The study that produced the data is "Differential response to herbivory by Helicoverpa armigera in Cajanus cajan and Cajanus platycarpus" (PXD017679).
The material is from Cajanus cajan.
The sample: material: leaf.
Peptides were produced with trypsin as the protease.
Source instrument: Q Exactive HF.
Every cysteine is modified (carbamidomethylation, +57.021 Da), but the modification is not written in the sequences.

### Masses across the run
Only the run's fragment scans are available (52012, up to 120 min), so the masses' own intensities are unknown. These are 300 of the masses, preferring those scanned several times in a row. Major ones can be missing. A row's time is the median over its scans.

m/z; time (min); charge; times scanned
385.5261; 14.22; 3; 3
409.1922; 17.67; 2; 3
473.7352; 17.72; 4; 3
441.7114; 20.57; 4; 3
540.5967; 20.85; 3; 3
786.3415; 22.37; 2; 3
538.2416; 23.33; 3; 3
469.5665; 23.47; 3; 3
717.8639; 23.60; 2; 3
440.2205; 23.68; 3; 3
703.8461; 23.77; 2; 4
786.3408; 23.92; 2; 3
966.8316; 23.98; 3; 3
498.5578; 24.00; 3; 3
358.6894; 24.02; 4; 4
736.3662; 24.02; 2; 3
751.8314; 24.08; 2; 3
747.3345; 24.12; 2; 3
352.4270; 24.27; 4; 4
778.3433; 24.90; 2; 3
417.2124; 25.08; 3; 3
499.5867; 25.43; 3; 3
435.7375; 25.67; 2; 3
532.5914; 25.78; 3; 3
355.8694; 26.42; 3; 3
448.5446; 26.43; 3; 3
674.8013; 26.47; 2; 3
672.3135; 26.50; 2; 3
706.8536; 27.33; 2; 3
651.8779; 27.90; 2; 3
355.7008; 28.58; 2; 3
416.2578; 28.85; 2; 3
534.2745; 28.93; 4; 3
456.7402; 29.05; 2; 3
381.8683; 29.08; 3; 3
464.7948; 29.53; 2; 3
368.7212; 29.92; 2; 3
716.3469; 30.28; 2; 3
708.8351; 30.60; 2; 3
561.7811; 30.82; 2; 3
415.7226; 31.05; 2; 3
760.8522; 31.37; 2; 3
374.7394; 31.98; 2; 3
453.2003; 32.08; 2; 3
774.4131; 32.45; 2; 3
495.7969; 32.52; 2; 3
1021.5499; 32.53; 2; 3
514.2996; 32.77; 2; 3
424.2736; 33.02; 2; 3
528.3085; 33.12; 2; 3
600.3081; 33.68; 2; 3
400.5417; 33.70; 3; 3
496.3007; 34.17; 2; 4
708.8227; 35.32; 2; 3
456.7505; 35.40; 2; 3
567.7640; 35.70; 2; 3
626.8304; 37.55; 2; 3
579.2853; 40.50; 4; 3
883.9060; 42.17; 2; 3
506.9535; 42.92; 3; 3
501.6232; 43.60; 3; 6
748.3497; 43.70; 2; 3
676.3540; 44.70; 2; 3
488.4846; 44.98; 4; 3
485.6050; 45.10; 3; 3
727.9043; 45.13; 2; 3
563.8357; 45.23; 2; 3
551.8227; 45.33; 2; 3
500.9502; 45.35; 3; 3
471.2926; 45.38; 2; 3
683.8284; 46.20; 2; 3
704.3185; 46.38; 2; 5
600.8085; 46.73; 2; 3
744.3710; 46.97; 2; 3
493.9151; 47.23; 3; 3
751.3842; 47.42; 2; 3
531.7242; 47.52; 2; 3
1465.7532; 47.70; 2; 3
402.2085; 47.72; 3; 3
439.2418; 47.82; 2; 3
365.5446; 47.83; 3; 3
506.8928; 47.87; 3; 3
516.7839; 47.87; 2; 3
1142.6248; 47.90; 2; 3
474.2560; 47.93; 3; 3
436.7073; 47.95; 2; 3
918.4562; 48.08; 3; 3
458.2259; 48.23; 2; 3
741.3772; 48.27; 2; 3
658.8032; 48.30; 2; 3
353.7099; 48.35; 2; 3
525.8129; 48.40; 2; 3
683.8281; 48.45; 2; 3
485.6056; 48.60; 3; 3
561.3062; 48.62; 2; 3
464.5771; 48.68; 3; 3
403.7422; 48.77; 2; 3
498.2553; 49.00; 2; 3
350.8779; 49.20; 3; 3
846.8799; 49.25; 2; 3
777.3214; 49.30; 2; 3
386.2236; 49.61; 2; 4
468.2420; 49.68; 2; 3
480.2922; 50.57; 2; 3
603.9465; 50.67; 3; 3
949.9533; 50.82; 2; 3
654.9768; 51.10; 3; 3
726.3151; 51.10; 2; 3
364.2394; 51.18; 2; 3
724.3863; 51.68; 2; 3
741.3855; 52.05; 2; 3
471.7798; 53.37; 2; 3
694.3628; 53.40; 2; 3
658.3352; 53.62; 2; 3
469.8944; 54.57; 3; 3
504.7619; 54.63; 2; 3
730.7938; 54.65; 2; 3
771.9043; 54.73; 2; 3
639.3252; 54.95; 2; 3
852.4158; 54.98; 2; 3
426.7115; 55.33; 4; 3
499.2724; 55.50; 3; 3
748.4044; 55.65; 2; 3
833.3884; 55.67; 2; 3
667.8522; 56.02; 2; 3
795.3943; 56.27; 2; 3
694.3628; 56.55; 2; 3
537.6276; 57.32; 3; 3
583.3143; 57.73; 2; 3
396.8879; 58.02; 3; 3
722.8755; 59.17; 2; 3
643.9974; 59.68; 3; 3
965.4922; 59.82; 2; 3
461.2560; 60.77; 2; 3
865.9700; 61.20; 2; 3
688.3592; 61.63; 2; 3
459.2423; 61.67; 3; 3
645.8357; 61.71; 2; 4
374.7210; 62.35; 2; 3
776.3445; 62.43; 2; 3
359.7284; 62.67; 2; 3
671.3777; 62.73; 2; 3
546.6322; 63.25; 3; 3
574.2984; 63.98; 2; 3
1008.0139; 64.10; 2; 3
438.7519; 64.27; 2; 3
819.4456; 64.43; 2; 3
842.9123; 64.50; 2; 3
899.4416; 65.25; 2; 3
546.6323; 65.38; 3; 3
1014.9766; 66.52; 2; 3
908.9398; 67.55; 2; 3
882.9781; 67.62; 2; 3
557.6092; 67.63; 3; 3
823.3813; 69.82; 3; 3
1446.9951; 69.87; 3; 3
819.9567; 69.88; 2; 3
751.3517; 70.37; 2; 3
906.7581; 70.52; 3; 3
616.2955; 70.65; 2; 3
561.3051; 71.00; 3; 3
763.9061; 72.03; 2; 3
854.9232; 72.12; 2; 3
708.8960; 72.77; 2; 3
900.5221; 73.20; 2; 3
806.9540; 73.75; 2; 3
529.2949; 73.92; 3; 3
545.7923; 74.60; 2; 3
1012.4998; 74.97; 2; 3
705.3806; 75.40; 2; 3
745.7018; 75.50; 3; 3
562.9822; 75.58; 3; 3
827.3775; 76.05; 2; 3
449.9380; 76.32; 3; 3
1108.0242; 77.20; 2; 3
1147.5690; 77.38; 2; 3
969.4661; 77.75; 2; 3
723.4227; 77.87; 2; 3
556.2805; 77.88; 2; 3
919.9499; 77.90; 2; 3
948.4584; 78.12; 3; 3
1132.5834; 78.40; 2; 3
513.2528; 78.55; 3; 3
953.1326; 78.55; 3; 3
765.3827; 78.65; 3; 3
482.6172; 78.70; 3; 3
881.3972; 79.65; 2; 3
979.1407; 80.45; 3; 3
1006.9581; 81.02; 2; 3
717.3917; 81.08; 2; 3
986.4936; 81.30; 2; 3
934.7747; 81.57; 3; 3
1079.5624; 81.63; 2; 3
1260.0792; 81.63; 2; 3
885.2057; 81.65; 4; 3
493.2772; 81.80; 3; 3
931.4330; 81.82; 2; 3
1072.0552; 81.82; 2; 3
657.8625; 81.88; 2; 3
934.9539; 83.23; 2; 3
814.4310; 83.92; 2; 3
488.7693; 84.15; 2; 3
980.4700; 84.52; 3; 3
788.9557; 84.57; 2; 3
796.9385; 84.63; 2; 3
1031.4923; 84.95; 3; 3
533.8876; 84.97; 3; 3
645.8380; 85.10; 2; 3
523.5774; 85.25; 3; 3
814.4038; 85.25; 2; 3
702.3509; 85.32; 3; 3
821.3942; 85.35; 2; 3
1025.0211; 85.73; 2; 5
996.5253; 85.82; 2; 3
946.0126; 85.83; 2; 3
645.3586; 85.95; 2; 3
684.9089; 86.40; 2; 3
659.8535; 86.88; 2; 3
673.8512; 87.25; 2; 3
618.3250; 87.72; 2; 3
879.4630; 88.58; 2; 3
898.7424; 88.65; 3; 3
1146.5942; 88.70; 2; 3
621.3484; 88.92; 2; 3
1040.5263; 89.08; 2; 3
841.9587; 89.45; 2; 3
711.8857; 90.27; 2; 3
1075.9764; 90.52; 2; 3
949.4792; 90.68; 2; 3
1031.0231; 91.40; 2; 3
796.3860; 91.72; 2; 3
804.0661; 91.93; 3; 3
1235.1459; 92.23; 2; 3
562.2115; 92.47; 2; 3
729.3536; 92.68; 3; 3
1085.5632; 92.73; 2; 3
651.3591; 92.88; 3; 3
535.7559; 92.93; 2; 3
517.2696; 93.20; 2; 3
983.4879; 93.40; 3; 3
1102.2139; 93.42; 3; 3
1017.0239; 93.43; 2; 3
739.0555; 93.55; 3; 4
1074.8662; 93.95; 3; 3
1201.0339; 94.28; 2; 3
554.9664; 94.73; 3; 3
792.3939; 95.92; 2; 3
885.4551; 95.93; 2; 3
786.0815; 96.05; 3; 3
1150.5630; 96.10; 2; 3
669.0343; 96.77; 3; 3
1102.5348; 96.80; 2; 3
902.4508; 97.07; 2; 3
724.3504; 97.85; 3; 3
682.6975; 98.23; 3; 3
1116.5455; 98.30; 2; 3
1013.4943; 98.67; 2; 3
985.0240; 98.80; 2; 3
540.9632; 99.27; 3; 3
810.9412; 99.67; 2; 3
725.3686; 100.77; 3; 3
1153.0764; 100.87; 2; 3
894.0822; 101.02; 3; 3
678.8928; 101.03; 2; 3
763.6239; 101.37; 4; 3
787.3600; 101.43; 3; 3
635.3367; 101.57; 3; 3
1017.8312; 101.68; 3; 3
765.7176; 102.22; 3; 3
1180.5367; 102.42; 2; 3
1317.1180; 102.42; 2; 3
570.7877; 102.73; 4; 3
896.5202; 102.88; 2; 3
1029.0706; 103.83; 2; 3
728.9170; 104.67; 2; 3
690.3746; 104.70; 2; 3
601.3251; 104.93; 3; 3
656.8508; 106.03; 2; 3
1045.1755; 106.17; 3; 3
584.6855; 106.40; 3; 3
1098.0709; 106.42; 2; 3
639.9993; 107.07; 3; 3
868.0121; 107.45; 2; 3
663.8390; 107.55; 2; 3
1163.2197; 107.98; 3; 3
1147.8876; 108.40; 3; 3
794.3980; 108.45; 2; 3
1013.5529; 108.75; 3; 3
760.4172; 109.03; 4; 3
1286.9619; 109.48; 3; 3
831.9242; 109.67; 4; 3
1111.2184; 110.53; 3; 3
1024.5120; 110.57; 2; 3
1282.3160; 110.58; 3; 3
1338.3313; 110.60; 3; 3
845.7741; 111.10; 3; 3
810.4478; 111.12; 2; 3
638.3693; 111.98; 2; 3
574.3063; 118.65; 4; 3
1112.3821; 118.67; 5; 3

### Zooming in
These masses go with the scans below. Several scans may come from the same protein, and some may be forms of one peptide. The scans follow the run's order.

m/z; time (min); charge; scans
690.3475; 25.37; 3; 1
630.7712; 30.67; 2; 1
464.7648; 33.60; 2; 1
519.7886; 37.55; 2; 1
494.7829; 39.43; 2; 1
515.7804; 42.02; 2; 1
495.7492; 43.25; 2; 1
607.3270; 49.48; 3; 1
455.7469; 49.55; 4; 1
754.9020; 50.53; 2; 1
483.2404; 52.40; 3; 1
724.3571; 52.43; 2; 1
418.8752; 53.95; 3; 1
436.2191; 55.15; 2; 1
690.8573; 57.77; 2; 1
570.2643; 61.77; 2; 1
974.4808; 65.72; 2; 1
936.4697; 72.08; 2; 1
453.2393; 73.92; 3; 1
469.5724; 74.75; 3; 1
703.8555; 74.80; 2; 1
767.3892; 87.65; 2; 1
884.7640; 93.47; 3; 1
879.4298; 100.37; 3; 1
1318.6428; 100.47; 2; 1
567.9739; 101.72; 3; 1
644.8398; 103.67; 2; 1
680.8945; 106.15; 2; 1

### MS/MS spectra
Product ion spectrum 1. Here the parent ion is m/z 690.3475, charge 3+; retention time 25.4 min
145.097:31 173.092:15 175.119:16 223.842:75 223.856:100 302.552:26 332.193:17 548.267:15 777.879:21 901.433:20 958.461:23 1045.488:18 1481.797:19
Match: TAQSKPPVSQSGPANASEGQK - strong
Protein: Mediator of RNA polymerase II transcription subunit 23 (KK1_017902, A0A151T8F8)
Labelled peaks: 332.193 y3; 548.267 y5; 901.433 y9; 958.461 y10; 1045.488 y11; 173.092 b2; 145.097 a2

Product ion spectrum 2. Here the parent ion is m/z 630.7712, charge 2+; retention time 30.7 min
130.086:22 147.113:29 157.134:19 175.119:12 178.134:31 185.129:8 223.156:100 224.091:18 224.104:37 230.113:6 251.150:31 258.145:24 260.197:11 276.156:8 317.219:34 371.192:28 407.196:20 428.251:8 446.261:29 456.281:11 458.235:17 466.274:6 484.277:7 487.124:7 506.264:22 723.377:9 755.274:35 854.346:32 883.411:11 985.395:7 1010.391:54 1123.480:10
Match: HIGGCDDVMEK - very strong
Protein: Glutaredoxin (KK1_026595, A0A151S9Y0)
Labelled peaks: 147.113 y1; 276.156 y2; 407.196 y3; 506.264 y4; 1010.391 y9; 1123.480 y10; 251.150 b2; 755.274 b7; 854.346 b8; 985.395 b9; 130.086 y1-NH3; 258.145 y2-H2O; 223.156 a2

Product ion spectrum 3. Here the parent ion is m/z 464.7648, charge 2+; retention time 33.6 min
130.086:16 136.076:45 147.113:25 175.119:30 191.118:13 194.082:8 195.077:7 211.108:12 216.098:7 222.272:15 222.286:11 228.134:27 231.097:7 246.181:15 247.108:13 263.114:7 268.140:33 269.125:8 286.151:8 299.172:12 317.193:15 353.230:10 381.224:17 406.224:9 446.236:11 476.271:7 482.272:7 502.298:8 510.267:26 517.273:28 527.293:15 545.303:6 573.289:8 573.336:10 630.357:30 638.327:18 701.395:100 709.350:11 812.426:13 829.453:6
Match: VQALAEAAR - very strong
Protein: Large ribosomal subunit protein uL18c (KK1_000636, A0A151SI50)
Labelled peaks: 175.119 y1; 317.193 y3; 446.236 y4; 517.273 y5; 630.357 y6; 701.395 y7; 829.453 y8; 228.134 b2; 299.172 b3; 812.426 y8-NH3; 406.224 y8-H2O^2; 211.108 b2-NH3

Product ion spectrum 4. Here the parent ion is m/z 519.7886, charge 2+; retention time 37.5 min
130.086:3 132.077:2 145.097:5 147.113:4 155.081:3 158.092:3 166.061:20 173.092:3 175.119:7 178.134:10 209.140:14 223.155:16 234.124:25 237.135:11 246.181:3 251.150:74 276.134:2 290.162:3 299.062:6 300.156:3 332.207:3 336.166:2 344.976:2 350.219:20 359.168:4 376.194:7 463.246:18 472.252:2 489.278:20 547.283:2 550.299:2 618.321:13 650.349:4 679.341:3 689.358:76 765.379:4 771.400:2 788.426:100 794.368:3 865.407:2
Match: unassigned

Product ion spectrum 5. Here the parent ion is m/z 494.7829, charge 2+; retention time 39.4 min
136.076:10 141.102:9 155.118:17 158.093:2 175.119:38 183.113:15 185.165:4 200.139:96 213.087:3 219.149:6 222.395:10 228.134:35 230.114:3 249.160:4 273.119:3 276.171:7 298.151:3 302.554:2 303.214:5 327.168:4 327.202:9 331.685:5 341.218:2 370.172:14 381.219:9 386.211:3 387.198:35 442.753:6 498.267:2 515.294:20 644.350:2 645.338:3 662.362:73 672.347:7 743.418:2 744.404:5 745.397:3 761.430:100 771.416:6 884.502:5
Match: NIVFKPDR - very strong
Protein: Cyanobacterial aminoacyl-tRNA synthetase CAAD domain-containing protein (KK1_039900, A0A151R866)
Labelled peaks: 175.119 y1; 387.198 y3; 515.294 y4; 662.362 y5; 331.685 y5^2; 761.430 y6; 381.219 y6^2; 228.134 b2; 327.202 b3; 158.093 y1-NH3; 273.119 y2-NH3; 370.172 y3-NH3; 498.267 y4-NH3; 644.350 y5-H2O; 645.338 y5-NH3; 743.418 y6-H2O; 744.404 y6-NH3; 200.139 a2; 213.087 internal PD; 276.171 internal FK

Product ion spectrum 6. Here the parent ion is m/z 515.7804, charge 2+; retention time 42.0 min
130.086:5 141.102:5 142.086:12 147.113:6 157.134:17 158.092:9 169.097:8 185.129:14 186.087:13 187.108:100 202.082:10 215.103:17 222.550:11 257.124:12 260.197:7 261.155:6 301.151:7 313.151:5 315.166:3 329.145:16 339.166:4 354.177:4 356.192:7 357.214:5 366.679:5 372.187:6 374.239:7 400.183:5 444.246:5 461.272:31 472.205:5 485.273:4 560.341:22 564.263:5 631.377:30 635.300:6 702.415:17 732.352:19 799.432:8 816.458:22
Match: DVNAAVSNIK - very strong
Protein: a variant or close relative of Tubulin alpha chain (KK1_024018, A0A151TKV5)
Labelled peaks: 147.113 y1; 260.197 y2; 374.239 y3; 461.272 y4; 560.341 y5; 631.377 y6; 702.415 y7; 816.458 y8; 215.103 b2; 329.145 b3; 400.183 b4; 130.086 y1-NH3; 357.214 y3-NH3; 444.246 y4-NH3; 799.432 y8-NH3; 187.108 a2; 301.151 a3; 372.187 a4; 158.092 internal NA-CO; 186.087 internal NA; 202.082 internal SN; 257.124 internal NAA; 315.166 internal SNI; 356.192 internal VNAA

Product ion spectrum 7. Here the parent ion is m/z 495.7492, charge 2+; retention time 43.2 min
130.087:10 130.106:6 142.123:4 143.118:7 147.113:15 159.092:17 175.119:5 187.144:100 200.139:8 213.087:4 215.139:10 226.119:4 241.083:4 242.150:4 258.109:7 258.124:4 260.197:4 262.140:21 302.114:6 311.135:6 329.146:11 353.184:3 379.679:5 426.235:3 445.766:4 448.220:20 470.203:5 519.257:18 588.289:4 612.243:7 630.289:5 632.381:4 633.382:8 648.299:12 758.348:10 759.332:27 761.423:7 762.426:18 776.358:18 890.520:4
Match: TIQEAWDK - weak; alternatively TLQEAWDK - weak
These differ only by I and L, which have the same mass.
Protein: Cyanobacterial aminoacyl-tRNA synthetase CAAD domain-containing protein (KK1_039900, A0A151R866)
Labelled peaks for the first candidate: 147.113 y1; 262.140 y2; 448.220 y3; 519.257 y4; 648.299 y5; 776.358 y6; 215.139 b2; 130.087 y1-NH3; 630.289 y5-H2O; 758.348 y6-H2O; 759.332 y6-NH3; 379.679 y6-H2O^2; 187.144 a2; 242.150 internal IQ; 258.109 internal QE; 258.124 internal AW; 302.114 internal WD; 311.135 internal QEA-H2O; 329.146 internal QEA; 159.092 imm(W)

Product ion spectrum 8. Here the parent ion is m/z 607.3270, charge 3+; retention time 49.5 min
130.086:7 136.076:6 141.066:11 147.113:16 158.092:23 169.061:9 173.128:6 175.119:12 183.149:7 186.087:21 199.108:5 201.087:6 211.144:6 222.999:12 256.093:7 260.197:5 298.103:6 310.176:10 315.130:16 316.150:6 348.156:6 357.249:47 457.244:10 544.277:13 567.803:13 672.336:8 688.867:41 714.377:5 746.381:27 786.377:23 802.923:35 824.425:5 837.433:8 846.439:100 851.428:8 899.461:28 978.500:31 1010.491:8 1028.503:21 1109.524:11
Match: KSLDIERPTYTNLNR - very strong
Protein: a variant or close relative of Tubulin alpha chain (KK1_024018, A0A151TKV5)
Labelled peaks: 175.119 y1; 978.500 y8; 567.803 y9^2; 688.867 y11^2; 746.381 y12^2; 802.923 y13^2; 846.439 y14^2; 158.092 y1-NH3; 837.433 y14-H2O^2; 199.108 b2-NH3; 316.150 internal SLD; 136.076 imm(Y)

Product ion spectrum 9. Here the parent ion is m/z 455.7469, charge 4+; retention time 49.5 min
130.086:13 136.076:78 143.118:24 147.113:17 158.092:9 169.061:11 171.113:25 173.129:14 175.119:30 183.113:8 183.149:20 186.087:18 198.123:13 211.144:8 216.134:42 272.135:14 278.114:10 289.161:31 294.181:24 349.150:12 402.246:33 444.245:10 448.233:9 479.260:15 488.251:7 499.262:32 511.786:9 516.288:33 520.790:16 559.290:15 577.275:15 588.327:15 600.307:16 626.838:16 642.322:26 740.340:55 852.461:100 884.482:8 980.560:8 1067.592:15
Match: KSLDIERPTYTNLNR - very strong
Protein: a variant or close relative of Tubulin alpha chain (KK1_024018, A0A151TKV5)
Labelled peaks: 175.119 y1; 289.161 y2; 402.246 y3; 516.288 y4; 216.134 b2; 444.245 b4; 520.790 b9^2; 158.092 y1-NH3; 272.135 y2-NH3; 499.262 y4-NH3; 600.307 y5-NH3; 559.290 y9-NH3^2; 198.123 b2-H2O; 511.786 b9-H2O^2; 136.076 imm(Y)
Apparently also in the isolation window: LGQSKPIYNAFK, 3+, precursor 455.92. Ions: 147.113 y1; 171.113 b2; 294.181 y2; 479.260 y4; 642.322 y5; 852.461 y7; 980.560 y8; 1067.592 y9

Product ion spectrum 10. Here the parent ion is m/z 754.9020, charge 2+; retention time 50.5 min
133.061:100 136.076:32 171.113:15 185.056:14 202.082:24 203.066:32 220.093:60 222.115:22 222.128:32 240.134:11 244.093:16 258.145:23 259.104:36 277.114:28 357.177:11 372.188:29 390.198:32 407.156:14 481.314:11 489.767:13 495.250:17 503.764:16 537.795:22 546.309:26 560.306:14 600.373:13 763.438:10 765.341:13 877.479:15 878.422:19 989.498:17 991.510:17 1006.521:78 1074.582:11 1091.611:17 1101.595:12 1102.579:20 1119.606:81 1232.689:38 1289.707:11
Match: KIKETYNEILGSN - very strong
Protein: Cyanobacterial aminoacyl-tRNA synthetase CAAD domain-containing protein (KK1_039900, A0A151R866)
Labelled peaks: 133.061 y1; 220.093 y2; 277.114 y3; 390.198 y4; 600.373 b5; 763.438 b6; 877.479 b7; 1006.521 b8; 503.764 b8^2; 1119.606 b9; 560.306 b9^2; 1232.689 b10; 1289.707 b11; 202.082 y2-H2O; 203.066 y2-NH3; 259.104 y3-H2O; 372.188 y4-H2O; 481.314 b4-H2O; 989.498 b8-NH3; 495.250 b8-NH3^2; 1101.595 b9-H2O; 1102.579 b9-NH3; 1091.611 a9; 171.113 internal LG; 240.134 internal KE-H2O; 244.093 internal NE; 258.145 internal KE; 357.177 internal NEI; 407.156 internal YNE; 136.076 imm(Y)

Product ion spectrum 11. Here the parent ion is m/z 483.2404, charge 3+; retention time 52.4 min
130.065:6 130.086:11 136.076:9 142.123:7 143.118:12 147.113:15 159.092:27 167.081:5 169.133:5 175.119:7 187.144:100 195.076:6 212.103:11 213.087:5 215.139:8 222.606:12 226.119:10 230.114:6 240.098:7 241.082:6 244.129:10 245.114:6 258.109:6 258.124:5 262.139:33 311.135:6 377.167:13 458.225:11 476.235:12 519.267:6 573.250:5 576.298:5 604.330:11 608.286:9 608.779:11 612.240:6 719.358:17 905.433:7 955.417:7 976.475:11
Match: TLQEAWDKVDDK - very strong
Protein: Cyanobacterial aminoacyl-tRNA synthetase CAAD domain-containing protein (KK1_039900, A0A151R866)
Labelled peaks: 147.113 y1; 262.139 y2; 377.167 y3; 476.235 y4; 604.330 y5; 719.358 y6; 905.433 y7; 976.475 y8; 215.139 b2; 130.086 y1-NH3; 244.129 y2-H2O; 245.114 y2-NH3; 458.225 y4-H2O; 608.286 y10-H2O^2; 608.779 y10-NH3^2; 187.144 a2; 230.114 internal QE-CO; 240.098 internal QE-H2O; 258.109 internal QE; 258.124 internal AW; 159.092 imm(W)

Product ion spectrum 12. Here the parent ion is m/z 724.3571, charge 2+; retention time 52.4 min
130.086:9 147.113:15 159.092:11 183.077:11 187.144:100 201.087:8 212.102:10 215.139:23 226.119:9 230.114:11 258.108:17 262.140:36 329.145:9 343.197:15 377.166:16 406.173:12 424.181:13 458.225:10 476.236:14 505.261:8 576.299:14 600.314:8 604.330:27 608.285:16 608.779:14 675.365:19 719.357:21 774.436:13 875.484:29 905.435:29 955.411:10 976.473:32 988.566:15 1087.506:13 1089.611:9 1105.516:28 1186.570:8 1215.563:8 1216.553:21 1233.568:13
Same neutral mass as scan 11, at another charge and at about the same time. Shared peaks include scan 11's y1, y2, y3, y4, y5, y6, y7 and y8.
Match: TLQEAWDKVDDK - very strong
Protein: Cyanobacterial aminoacyl-tRNA synthetase CAAD domain-containing protein (KK1_039900, A0A151R866)
Labelled peaks: 147.113 y1; 262.140 y2; 377.166 y3; 476.236 y4; 604.330 y5; 719.357 y6; 905.435 y7; 976.473 y8; 1105.516 y9; 1233.568 y10; 215.139 b2; 343.197 b3; 1186.570 b10; 130.086 y1-NH3; 458.225 y4-H2O; 1087.506 y9-H2O; 1215.563 y10-H2O; 1216.553 y10-NH3; 608.285 y10-H2O^2; 608.779 y10-NH3^2; 187.144 a2; 329.145 internal QEA; 159.092 imm(W)
Apparently also in the isolation window: EAGTTITVVAEQTK, 2+, precursor 724.39. Ions: 201.087 b2; 258.108 b3; 505.261 y4; 576.299 y5; 675.365 y6; 774.436 y7; 875.484 y8; 988.566 y9; 1089.611 y10

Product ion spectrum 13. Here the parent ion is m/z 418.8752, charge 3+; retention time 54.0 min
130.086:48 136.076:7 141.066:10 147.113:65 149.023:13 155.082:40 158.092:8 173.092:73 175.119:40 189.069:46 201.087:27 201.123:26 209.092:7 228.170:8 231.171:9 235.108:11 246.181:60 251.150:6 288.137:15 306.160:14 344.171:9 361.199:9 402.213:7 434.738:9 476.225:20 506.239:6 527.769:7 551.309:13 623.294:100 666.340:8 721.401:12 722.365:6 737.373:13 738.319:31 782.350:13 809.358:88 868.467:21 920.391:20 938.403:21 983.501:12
Match: AEADFGRFDVK - very strong
Protein: Epoxide hydrolase 2 (KK1_024872, A0A151SEM5)
Labelled peaks: 147.113 y1; 246.181 y2; 721.401 y6; 868.467 y7; 434.738 y7^2; 983.501 y8; 527.769 y9^2; 201.087 b2; 130.086 y1-NH3; 228.170 y2-H2O; 173.092 a2; 361.199 internal FGR; 476.225 internal DFGR

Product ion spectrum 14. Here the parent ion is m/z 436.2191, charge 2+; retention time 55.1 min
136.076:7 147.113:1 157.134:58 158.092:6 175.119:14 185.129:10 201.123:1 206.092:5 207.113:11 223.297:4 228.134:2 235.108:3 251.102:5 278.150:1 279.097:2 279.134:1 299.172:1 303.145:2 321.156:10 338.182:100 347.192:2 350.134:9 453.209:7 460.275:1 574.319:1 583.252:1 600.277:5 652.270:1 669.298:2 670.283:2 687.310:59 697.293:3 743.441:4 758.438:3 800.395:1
Match: AISFDYR - very strong
Protein: Epoxide hydrolase 2 (KK1_024872, A0A151SEM5)
Labelled peaks: 175.119 y1; 338.182 y2; 453.209 y3; 600.277 y4; 687.310 y5; 800.395 y6; 185.129 b2; 158.092 y1-NH3; 321.156 y2-NH3; 583.252 y4-NH3; 669.298 y5-H2O; 670.283 y5-NH3; 157.134 a2; 201.123 internal IS; 207.113 internal SF-CO; 235.108 internal SF; 251.102 internal DY-CO; 279.097 internal DY; 350.134 internal SFD; 136.076 imm(Y)

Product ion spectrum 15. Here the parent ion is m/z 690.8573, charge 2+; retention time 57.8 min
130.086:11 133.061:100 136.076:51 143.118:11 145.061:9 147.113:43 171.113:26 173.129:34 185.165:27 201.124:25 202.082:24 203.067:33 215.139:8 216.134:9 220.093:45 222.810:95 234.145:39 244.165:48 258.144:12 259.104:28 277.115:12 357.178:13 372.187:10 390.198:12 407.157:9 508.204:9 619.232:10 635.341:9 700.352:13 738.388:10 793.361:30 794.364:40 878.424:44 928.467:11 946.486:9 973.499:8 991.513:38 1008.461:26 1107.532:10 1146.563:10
Against scan 10, the neutral mass is about 128.09 Da lighter. Shared peaks include scan 10's y1, y2, y3 and y4. Shifted by that mass: scan 10's b6 to 635.341 (b5 here), b8 to 878.424 (b7 here), b9 to 991.513 (b8 here).
Match: IKETYNEILGSN - strong
Protein: Cyanobacterial aminoacyl-tRNA synthetase CAAD domain-containing protein (KK1_039900, A0A151R866)
Labelled peaks: 133.061 y1; 220.093 y2; 277.115 y3; 390.198 y4; 635.341 b5; 878.424 b7; 991.513 b8; 202.082 y2-H2O; 203.067 y2-NH3; 259.104 y3-H2O; 372.187 y4-H2O; 973.499 b8-H2O; 143.118 internal LG-CO; 145.061 internal GS; 171.113 internal LG; 258.144 internal KE; 357.178 internal NEI; 407.157 internal YNE; 508.204 internal ETYN; 136.076 imm(Y)

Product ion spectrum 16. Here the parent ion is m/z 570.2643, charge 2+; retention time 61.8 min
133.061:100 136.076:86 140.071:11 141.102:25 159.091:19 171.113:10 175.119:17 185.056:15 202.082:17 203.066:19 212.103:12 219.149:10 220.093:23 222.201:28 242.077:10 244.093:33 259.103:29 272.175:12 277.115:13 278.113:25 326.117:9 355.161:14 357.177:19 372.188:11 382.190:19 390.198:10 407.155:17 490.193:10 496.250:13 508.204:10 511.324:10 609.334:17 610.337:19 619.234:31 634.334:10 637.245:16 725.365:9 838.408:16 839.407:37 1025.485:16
Against scan 15, this peptide measures about 241.19 Da lighter. Shared peaks include scan 15's y1, y2, y3 and y4. Moved by the same mass: that scan's b7 to 637.245 (b5 here).
Match: ETYNEILGSN - very strong
Protein: Cyanobacterial aminoacyl-tRNA synthetase CAAD domain-containing protein (KK1_039900, A0A151R866)
Labelled peaks: 133.061 y1; 220.093 y2; 277.115 y3; 390.198 y4; 508.204 b4; 637.245 b5; 202.082 y2-H2O; 203.066 y2-NH3; 259.103 y3-H2O; 372.188 y4-H2O; 490.193 b4-H2O; 619.234 b5-H2O; 171.113 internal LG; 244.093 internal NE; 278.113 internal YN; 357.177 internal NEI; 407.155 internal YNE; 136.076 imm(Y)

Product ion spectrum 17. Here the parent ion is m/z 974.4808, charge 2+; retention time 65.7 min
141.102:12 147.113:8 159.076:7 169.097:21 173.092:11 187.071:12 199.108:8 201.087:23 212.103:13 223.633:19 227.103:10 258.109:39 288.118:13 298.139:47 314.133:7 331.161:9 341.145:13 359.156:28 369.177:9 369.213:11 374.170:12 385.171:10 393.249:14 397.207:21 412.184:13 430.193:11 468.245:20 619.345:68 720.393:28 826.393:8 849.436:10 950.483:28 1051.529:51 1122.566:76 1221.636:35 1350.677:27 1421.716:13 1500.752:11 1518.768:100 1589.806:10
Match: ATGEAPAEVATTETPEFVK - very strong
Protein: Cyanobacterial aminoacyl-tRNA synthetase CAAD domain-containing protein (KK1_039900, A0A151R866)
Labelled peaks: 147.113 y1; 393.249 y3; 619.345 y5; 720.393 y6; 849.436 y7; 950.483 y8; 1051.529 y9; 1122.566 y10; 1221.636 y11; 1350.677 y12; 1421.716 y13; 1518.768 y14; 1589.806 y15; 173.092 b2; 359.156 b4; 430.193 b5; 826.393 b9; 1500.752 y14-H2O; 212.103 b3-H2O; 341.145 b4-H2O; 412.184 b5-H2O; 331.161 a4; 141.102 internal AP-CO; 159.076 internal TG; 169.097 internal AP; 187.071 internal GE; 199.108 internal TP; 201.087 internal EA; 227.103 internal PE; 258.109 internal GEA; 288.118 internal TGE; 298.139 internal EAP; 369.177 internal EAPA; 374.170 internal PEF; 397.207 internal PAEV; 468.245 internal PAEVA

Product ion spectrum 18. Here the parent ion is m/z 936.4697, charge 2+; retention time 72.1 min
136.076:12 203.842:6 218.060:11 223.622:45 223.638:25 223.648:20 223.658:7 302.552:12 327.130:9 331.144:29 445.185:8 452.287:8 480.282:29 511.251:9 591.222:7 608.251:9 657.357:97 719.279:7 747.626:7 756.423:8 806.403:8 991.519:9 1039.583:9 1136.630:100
Match: CGINYQPPSVVPGGDLAK - strong
Protein: Tubulin alpha chain (KK1_024018, A0A151TKV5)
Labelled peaks: 657.357 y7; 756.423 y8; 1039.583 y11; 1136.630 y12; 218.060 b2; 331.144 b3; 445.185 b4; 608.251 b5; 591.222 b5-NH3; 719.279 b6-NH3; 327.130 internal PGGD; 480.282 internal PPSVV; 511.251 internal PGGDLA; 136.076 imm(Y)

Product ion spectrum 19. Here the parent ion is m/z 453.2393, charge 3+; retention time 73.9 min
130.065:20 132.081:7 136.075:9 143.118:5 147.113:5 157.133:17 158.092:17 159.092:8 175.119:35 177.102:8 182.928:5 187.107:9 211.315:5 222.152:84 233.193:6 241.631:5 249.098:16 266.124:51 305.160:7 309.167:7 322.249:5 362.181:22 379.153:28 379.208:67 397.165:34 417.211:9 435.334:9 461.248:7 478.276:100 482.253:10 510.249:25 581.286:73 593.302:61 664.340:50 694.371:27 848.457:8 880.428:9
Match: HQMIALADVGFR - very strong
Protein: Epoxide hydrolase 2 (KK1_024872, A0A151SEM5)
Labelled peaks: 175.119 y1; 379.208 y3; 478.276 y4; 593.302 y5; 664.340 y6; 848.457 y8; 266.124 b2; 397.165 b3; 510.249 b4; 581.286 b5; 694.371 b6; 880.428 b8; 158.092 y1-NH3; 305.160 y2-NH3; 362.181 y3-NH3; 461.248 y4-NH3; 249.098 b2-NH3; 379.153 b3-H2O; 482.253 a4

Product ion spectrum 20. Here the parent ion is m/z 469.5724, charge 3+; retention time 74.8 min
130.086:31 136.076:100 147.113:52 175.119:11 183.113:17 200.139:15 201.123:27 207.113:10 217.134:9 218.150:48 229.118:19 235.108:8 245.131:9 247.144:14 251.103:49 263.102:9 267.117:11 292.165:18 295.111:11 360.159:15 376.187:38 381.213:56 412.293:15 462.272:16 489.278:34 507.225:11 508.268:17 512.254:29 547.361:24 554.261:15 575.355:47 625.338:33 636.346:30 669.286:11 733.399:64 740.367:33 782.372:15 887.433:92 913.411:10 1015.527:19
Match: IDYKFDLMYAK - very strong
Protein: a variant or close relative of Tubulin alpha chain (KK1_024018, A0A151TKV5)
Labelled peaks: 147.113 y1; 218.150 y2; 381.213 y3; 512.254 y4; 625.338 y5; 740.367 y6; 887.433 y7; 1015.527 y8; 508.268 y8^2; 229.118 b2; 782.372 b6; 130.086 y1-NH3; 200.139 y2-H2O; 201.123 a2; 207.113 internal YA-CO; 235.108 internal YA; 245.131 internal LM; 263.102 internal FD; 267.117 internal MY-CO; 292.165 internal YK; 295.111 internal MY; 360.159 internal DLM; 376.187 internal FDL; 507.225 internal FDLM; 554.261 internal DYKF; 136.076 imm(Y)
Apparently also in the isolation window: KGLIYPPFSNIR, 3+, precursor 468.94. Ions: 175.119 y1; 412.293 b4; 489.278 y4; 575.355 b5; 636.346 y5; 733.399 y6

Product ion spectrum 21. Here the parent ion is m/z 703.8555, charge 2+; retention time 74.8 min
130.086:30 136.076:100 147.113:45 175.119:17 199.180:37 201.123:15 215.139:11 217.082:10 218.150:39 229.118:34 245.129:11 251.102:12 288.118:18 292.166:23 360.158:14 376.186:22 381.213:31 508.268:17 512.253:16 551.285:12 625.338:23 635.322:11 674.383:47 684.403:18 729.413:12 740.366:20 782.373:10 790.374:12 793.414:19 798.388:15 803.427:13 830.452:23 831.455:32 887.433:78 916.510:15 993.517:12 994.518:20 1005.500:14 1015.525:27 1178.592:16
The same neutral mass as scan 20, at another charge and at about the same time. Recurring here: that scan's y2, y3, y4, y5, y6, y7, y8 and y8^2.
Match: IDYKFDLMYAK - very strong
Protein: a variant or close relative of Tubulin alpha chain (KK1_024018, A0A151TKV5)
Labelled peaks: 147.113 y1; 218.150 y2; 381.213 y3; 512.253 y4; 625.338 y5; 740.366 y6; 887.433 y7; 1015.525 y8; 508.268 y8^2; 1178.592 y9; 229.118 b2; 782.373 b6; 130.086 y1-NH3; 201.123 a2; 292.166 internal YK; 360.158 internal DLM; 376.186 internal FDL; 136.076 imm(Y)

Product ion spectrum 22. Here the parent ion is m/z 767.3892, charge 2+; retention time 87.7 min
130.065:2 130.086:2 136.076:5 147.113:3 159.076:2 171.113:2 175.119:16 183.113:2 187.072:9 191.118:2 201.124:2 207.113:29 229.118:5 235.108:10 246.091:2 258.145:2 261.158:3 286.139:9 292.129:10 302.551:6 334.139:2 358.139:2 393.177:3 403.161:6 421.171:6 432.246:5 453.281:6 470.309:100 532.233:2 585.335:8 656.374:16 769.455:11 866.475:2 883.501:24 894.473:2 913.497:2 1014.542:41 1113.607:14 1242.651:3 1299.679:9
Match: SFGEVMNLADPVVR - very strong
Protein: Epoxide hydrolase 2 (KK1_024872, A0A151SEM5)
Labelled peaks: 175.119 y1; 470.309 y4; 585.335 y5; 656.374 y6; 769.455 y7; 883.501 y8; 1014.542 y9; 1113.607 y10; 1242.651 y11; 1299.679 y12; 235.108 b2; 292.129 b3; 421.171 b4; 453.281 y4-NH3; 866.475 y8-NH3; 403.161 b4-H2O; 207.113 a2; 393.177 a4; 159.076 internal GE-CO; 187.072 internal GE; 201.124 internal EV-CO; 229.118 internal EV; 246.091 internal MN; 286.139 internal GEV; 334.139 internal FGE

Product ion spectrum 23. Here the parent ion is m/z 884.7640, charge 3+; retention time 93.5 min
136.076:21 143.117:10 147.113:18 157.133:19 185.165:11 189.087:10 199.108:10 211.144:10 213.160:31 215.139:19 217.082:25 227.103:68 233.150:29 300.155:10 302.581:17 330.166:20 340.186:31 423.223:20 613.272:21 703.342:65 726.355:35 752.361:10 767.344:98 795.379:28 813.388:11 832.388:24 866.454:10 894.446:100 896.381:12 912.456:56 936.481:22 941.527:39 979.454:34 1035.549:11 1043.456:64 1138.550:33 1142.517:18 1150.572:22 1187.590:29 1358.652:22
Match: AFHEQLSVPEITSAVFEPSSM[Oxidation]MAK - weak; alternatively AFHEQLSVPEITSAVFEPSSMM[Oxidation]AK - very weak
These differ only in where the modification sits.
Protein: a variant or close relative of Tubulin alpha chain (KK1_024018, A0A151TKV5)
Labelled peaks for the first candidate: 147.113 y1; 767.344 y7; 896.381 y8; 1043.456 y9; 1142.517 y10; 613.272 b5; 726.355 b6; 813.388 b7; 912.456 b8; 1138.550 b10; 703.342 y7-CH4SO; 832.388 y8-CH4SO; 979.454 y9-CH4SO; 795.379 b7-H2O; 894.446 b8-H2O; 189.087 internal TS; 199.108 internal PE-CO; 215.139 internal IT; 227.103 internal PE; 340.186 internal PEI

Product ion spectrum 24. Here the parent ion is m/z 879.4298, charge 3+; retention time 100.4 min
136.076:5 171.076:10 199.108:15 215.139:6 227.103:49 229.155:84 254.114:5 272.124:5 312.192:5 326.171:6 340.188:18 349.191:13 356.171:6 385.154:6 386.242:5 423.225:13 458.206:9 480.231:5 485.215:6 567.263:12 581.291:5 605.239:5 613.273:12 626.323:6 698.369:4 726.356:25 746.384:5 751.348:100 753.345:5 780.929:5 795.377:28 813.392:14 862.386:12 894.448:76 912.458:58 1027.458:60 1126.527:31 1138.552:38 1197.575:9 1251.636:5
Match: AFHEQLSVPEITSAVFEPSSMMAK - very strong
Protein: a variant or close relative of Tubulin alpha chain (KK1_024018, A0A151TKV5)
Labelled peaks: 349.191 y3; 480.231 y4; 567.263 y5; 751.348 y7; 1027.458 y9; 1126.527 y10; 1197.575 y11; 356.171 b3; 485.215 b4; 613.273 b5; 726.356 b6; 813.392 b7; 912.458 b8; 1138.552 b10; 1251.636 b11; 626.323 b11^2; 862.386 y8-H2O; 795.377 b7-H2O; 894.448 b8-H2O; 199.108 internal PE-CO; 215.139 internal IT; 227.103 internal PE; 254.114 internal PSS-H2O; 272.124 internal PSS; 326.171 internal VPE; 340.188 internal PEI; 605.239 internal PSSMMA

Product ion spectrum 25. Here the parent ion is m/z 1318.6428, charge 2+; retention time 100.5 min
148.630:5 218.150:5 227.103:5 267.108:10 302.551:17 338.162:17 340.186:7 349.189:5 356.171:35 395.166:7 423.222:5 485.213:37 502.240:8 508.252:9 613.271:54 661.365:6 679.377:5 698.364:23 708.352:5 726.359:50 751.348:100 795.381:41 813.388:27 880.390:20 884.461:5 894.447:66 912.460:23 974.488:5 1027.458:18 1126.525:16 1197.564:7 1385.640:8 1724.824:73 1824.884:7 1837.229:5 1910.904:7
Same neutral mass as scan 24, at another charge and at about the same time. Recurring here: that scan's b6, b7, b8, y3, y7, y9, y10 and y11.
Match: AFHEQLSVPEITSAVFEPSSMMAK - very strong
Protein: a variant or close relative of Tubulin alpha chain (KK1_024018, A0A151TKV5)
Labelled peaks: 218.150 y2; 349.189 y3; 751.348 y7; 880.390 y8; 1027.458 y9; 1126.525 y10; 1197.564 y11; 1385.640 y13; 1724.824 y16; 356.171 b3; 485.213 b4; 613.271 b5; 726.359 b6; 813.388 b7; 912.460 b8; 338.162 b3-H2O; 708.352 b6-H2O; 795.381 b7-H2O; 894.447 b8-H2O; 698.364 a6; 884.461 a8; 227.103 internal PE; 267.108 internal HE; 340.186 internal PEI; 395.166 internal HEQ; 508.252 internal HEQL

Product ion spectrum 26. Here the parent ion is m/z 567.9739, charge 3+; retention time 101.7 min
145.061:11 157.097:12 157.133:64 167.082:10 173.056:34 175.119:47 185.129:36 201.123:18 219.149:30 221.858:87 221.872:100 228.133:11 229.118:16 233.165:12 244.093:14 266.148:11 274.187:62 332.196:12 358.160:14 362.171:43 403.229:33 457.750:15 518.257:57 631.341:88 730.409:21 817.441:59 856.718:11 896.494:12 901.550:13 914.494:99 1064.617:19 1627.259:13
Match: ALFVDLEPSVIDEVR - very strong
Protein: a variant or close relative of Tubulin alpha chain (KK1_024018, A0A151TKV5)
Labelled peaks: 175.119 y1; 274.187 y2; 403.229 y3; 518.257 y4; 631.341 y5; 730.409 y6; 817.441 y7; 914.494 y8; 457.750 y8^2; 185.129 b2; 332.196 b3; 157.133 a2; 201.123 internal DL-CO; 229.118 internal DL; 358.160 internal DLE; 362.171 internal FVD

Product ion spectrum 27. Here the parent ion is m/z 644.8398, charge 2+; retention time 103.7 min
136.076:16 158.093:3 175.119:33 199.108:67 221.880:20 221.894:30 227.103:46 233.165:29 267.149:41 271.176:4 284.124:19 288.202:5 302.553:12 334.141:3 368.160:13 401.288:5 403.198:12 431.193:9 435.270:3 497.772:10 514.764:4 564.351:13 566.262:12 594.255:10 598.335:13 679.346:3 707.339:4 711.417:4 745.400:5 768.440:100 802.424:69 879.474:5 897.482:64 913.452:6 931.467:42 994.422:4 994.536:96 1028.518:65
Match: FFPEGFYILR - very strong
Protein: Epoxide hydrolase 2 (KK1_024872, A0A151SEM5)
Labelled peaks: 175.119 y1; 288.202 y2; 401.288 y3; 564.351 y4; 711.417 y5; 768.440 y6; 897.482 y7; 994.536 y8; 497.772 y8^2; 158.093 y1-NH3; 271.176 y2-NH3; 879.474 y7-H2O; 267.149 a2; 199.108 internal PE-CO; 227.103 internal PE; 284.124 internal PEG; 334.141 internal EGF; 368.160 internal GFY; 431.193 internal FPEG; 594.255 internal PEGFY; 707.339 internal PEGFYI; 136.076 imm(Y)

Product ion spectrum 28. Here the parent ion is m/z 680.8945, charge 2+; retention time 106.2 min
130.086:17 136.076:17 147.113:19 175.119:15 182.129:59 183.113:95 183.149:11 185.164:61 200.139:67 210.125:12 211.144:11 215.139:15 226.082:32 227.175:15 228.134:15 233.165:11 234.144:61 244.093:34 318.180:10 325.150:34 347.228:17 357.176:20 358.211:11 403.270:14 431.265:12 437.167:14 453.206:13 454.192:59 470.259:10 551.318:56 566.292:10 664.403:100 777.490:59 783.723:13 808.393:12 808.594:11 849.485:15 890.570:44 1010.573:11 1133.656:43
Match: QVNELILGFLSK - very strong
Protein: Epoxide hydrolase 2 (KK1_024872, A0A151SEM5)
Labelled peaks: 147.113 y1; 234.144 y2; 347.228 y3; 551.318 y5; 664.403 y6; 777.490 y7; 890.570 y8; 1133.656 y10; 228.134 b2; 130.086 y1-NH3; 210.125 b2-H2O; 325.150 b3-NH3; 453.206 b4-H2O; 454.192 b4-NH3; 566.292 b5-H2O; 849.485 b8-H2O; 200.139 a2; 226.082 internal NE-H2O; 227.175 internal LI; 244.093 internal NE; 318.180 internal LGF; 357.176 internal NEL; 431.265 internal ILGF; 470.259 internal NELI

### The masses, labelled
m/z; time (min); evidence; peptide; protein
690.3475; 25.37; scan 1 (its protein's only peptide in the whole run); TAQSKPPVSQSGPANASEGQK; Mediator of RNA polymerase II transcription subunit 23 (A0A151T8F8) (rests on one peptide)
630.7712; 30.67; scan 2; HIGGCDDVMEK; Glutaredoxin (A0A151S9Y0)
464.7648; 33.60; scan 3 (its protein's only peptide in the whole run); VQALAEAAR; Large ribosomal subunit protein uL18c (A0A151SI50) (rests on one peptide)
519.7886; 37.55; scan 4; unknown; -
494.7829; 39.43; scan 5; NIVFKPDR; Cyanobacterial aminoacyl-tRNA synthetase CAAD domain-containing protein (A0A151R866)
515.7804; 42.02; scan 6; DVNAAVSNIK; a variant or close relative of Tubulin alpha chain (A0A151TKV5)
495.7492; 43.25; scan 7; TIQEAWDK (I or L uncertain); Cyanobacterial aminoacyl-tRNA synthetase CAAD domain-containing protein (A0A151R866)
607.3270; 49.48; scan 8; KSLDIERPTYTNLNR; a variant or close relative of Tubulin alpha chain (A0A151TKV5)
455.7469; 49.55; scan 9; KSLDIERPTYTNLNR; a variant or close relative of Tubulin alpha chain (A0A151TKV5)
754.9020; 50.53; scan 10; KIKETYNEILGSN; Cyanobacterial aminoacyl-tRNA synthetase CAAD domain-containing protein (A0A151R866)
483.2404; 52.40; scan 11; TLQEAWDKVDDK; Cyanobacterial aminoacyl-tRNA synthetase CAAD domain-containing protein (A0A151R866)
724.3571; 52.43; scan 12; TLQEAWDKVDDK; Cyanobacterial aminoacyl-tRNA synthetase CAAD domain-containing protein (A0A151R866)
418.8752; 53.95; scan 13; AEADFGRFDVK; Epoxide hydrolase 2 (A0A151SEM5)
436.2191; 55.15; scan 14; AISFDYR; Epoxide hydrolase 2 (A0A151SEM5)
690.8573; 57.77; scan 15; IKETYNEILGSN; Cyanobacterial aminoacyl-tRNA synthetase CAAD domain-containing protein (A0A151R866)
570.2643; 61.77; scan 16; ETYNEILGSN; Cyanobacterial aminoacyl-tRNA synthetase CAAD domain-containing protein (A0A151R866)
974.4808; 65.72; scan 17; ATGEAPAEVATTETPEFVK; Cyanobacterial aminoacyl-tRNA synthetase CAAD domain-containing protein (A0A151R866)
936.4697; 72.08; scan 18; CGINYQPPSVVPGGDLAK; Tubulin alpha chain (A0A151TKV5)
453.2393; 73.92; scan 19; HQMIALADVGFR; Epoxide hydrolase 2 (A0A151SEM5)
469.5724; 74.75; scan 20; IDYKFDLMYAK; a variant or close relative of Tubulin alpha chain (A0A151TKV5)
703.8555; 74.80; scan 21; IDYKFDLMYAK; a variant or close relative of Tubulin alpha chain (A0A151TKV5)
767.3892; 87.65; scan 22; SFGEVMNLADPVVR; Epoxide hydrolase 2 (A0A151SEM5)
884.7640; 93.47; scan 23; AFHEQLSVPEITSAVFEPSSM[Oxidation]MAK (site uncertain); a variant or close relative of Tubulin alpha chain (A0A151TKV5)
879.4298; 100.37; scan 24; AFHEQLSVPEITSAVFEPSSMMAK; a variant or close relative of Tubulin alpha chain (A0A151TKV5)
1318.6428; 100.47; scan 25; AFHEQLSVPEITSAVFEPSSMMAK; a variant or close relative of Tubulin alpha chain (A0A151TKV5)
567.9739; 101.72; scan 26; ALFVDLEPSVIDEVR; a variant or close relative of Tubulin alpha chain (A0A151TKV5)
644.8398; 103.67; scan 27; FFPEGFYILR; Epoxide hydrolase 2 (A0A151SEM5)
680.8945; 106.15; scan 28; QVNELILGFLSK; Epoxide hydrolase 2 (A0A151SEM5)

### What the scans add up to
- Scans 5, 7, 10, 11, 12, 15, 16 and 17: 7 peptides of Cyanobacterial aminoacyl-tRNA synthetase CAAD domain-containing protein (KK1_039900, A0A151R866). These scans cover residues 64-94, 143-150 and 156-168 of its 168 residues.
- Scans 6, 8, 9, 18, 20, 21, 23, 24, 25 and 26: 6 peptides of Tubulin alpha chain (KK1_024018, A0A151TKV5) or of its close relatives.
- Scans 13, 14, 19, 22, 27 and 28: 6 peptides of Epoxide hydrolase 2 (KK1_024872, A0A151SEM5). These scans cover residues 43-61, 142-151, 158-168, 233-246 and 300-311 of its 313 residues.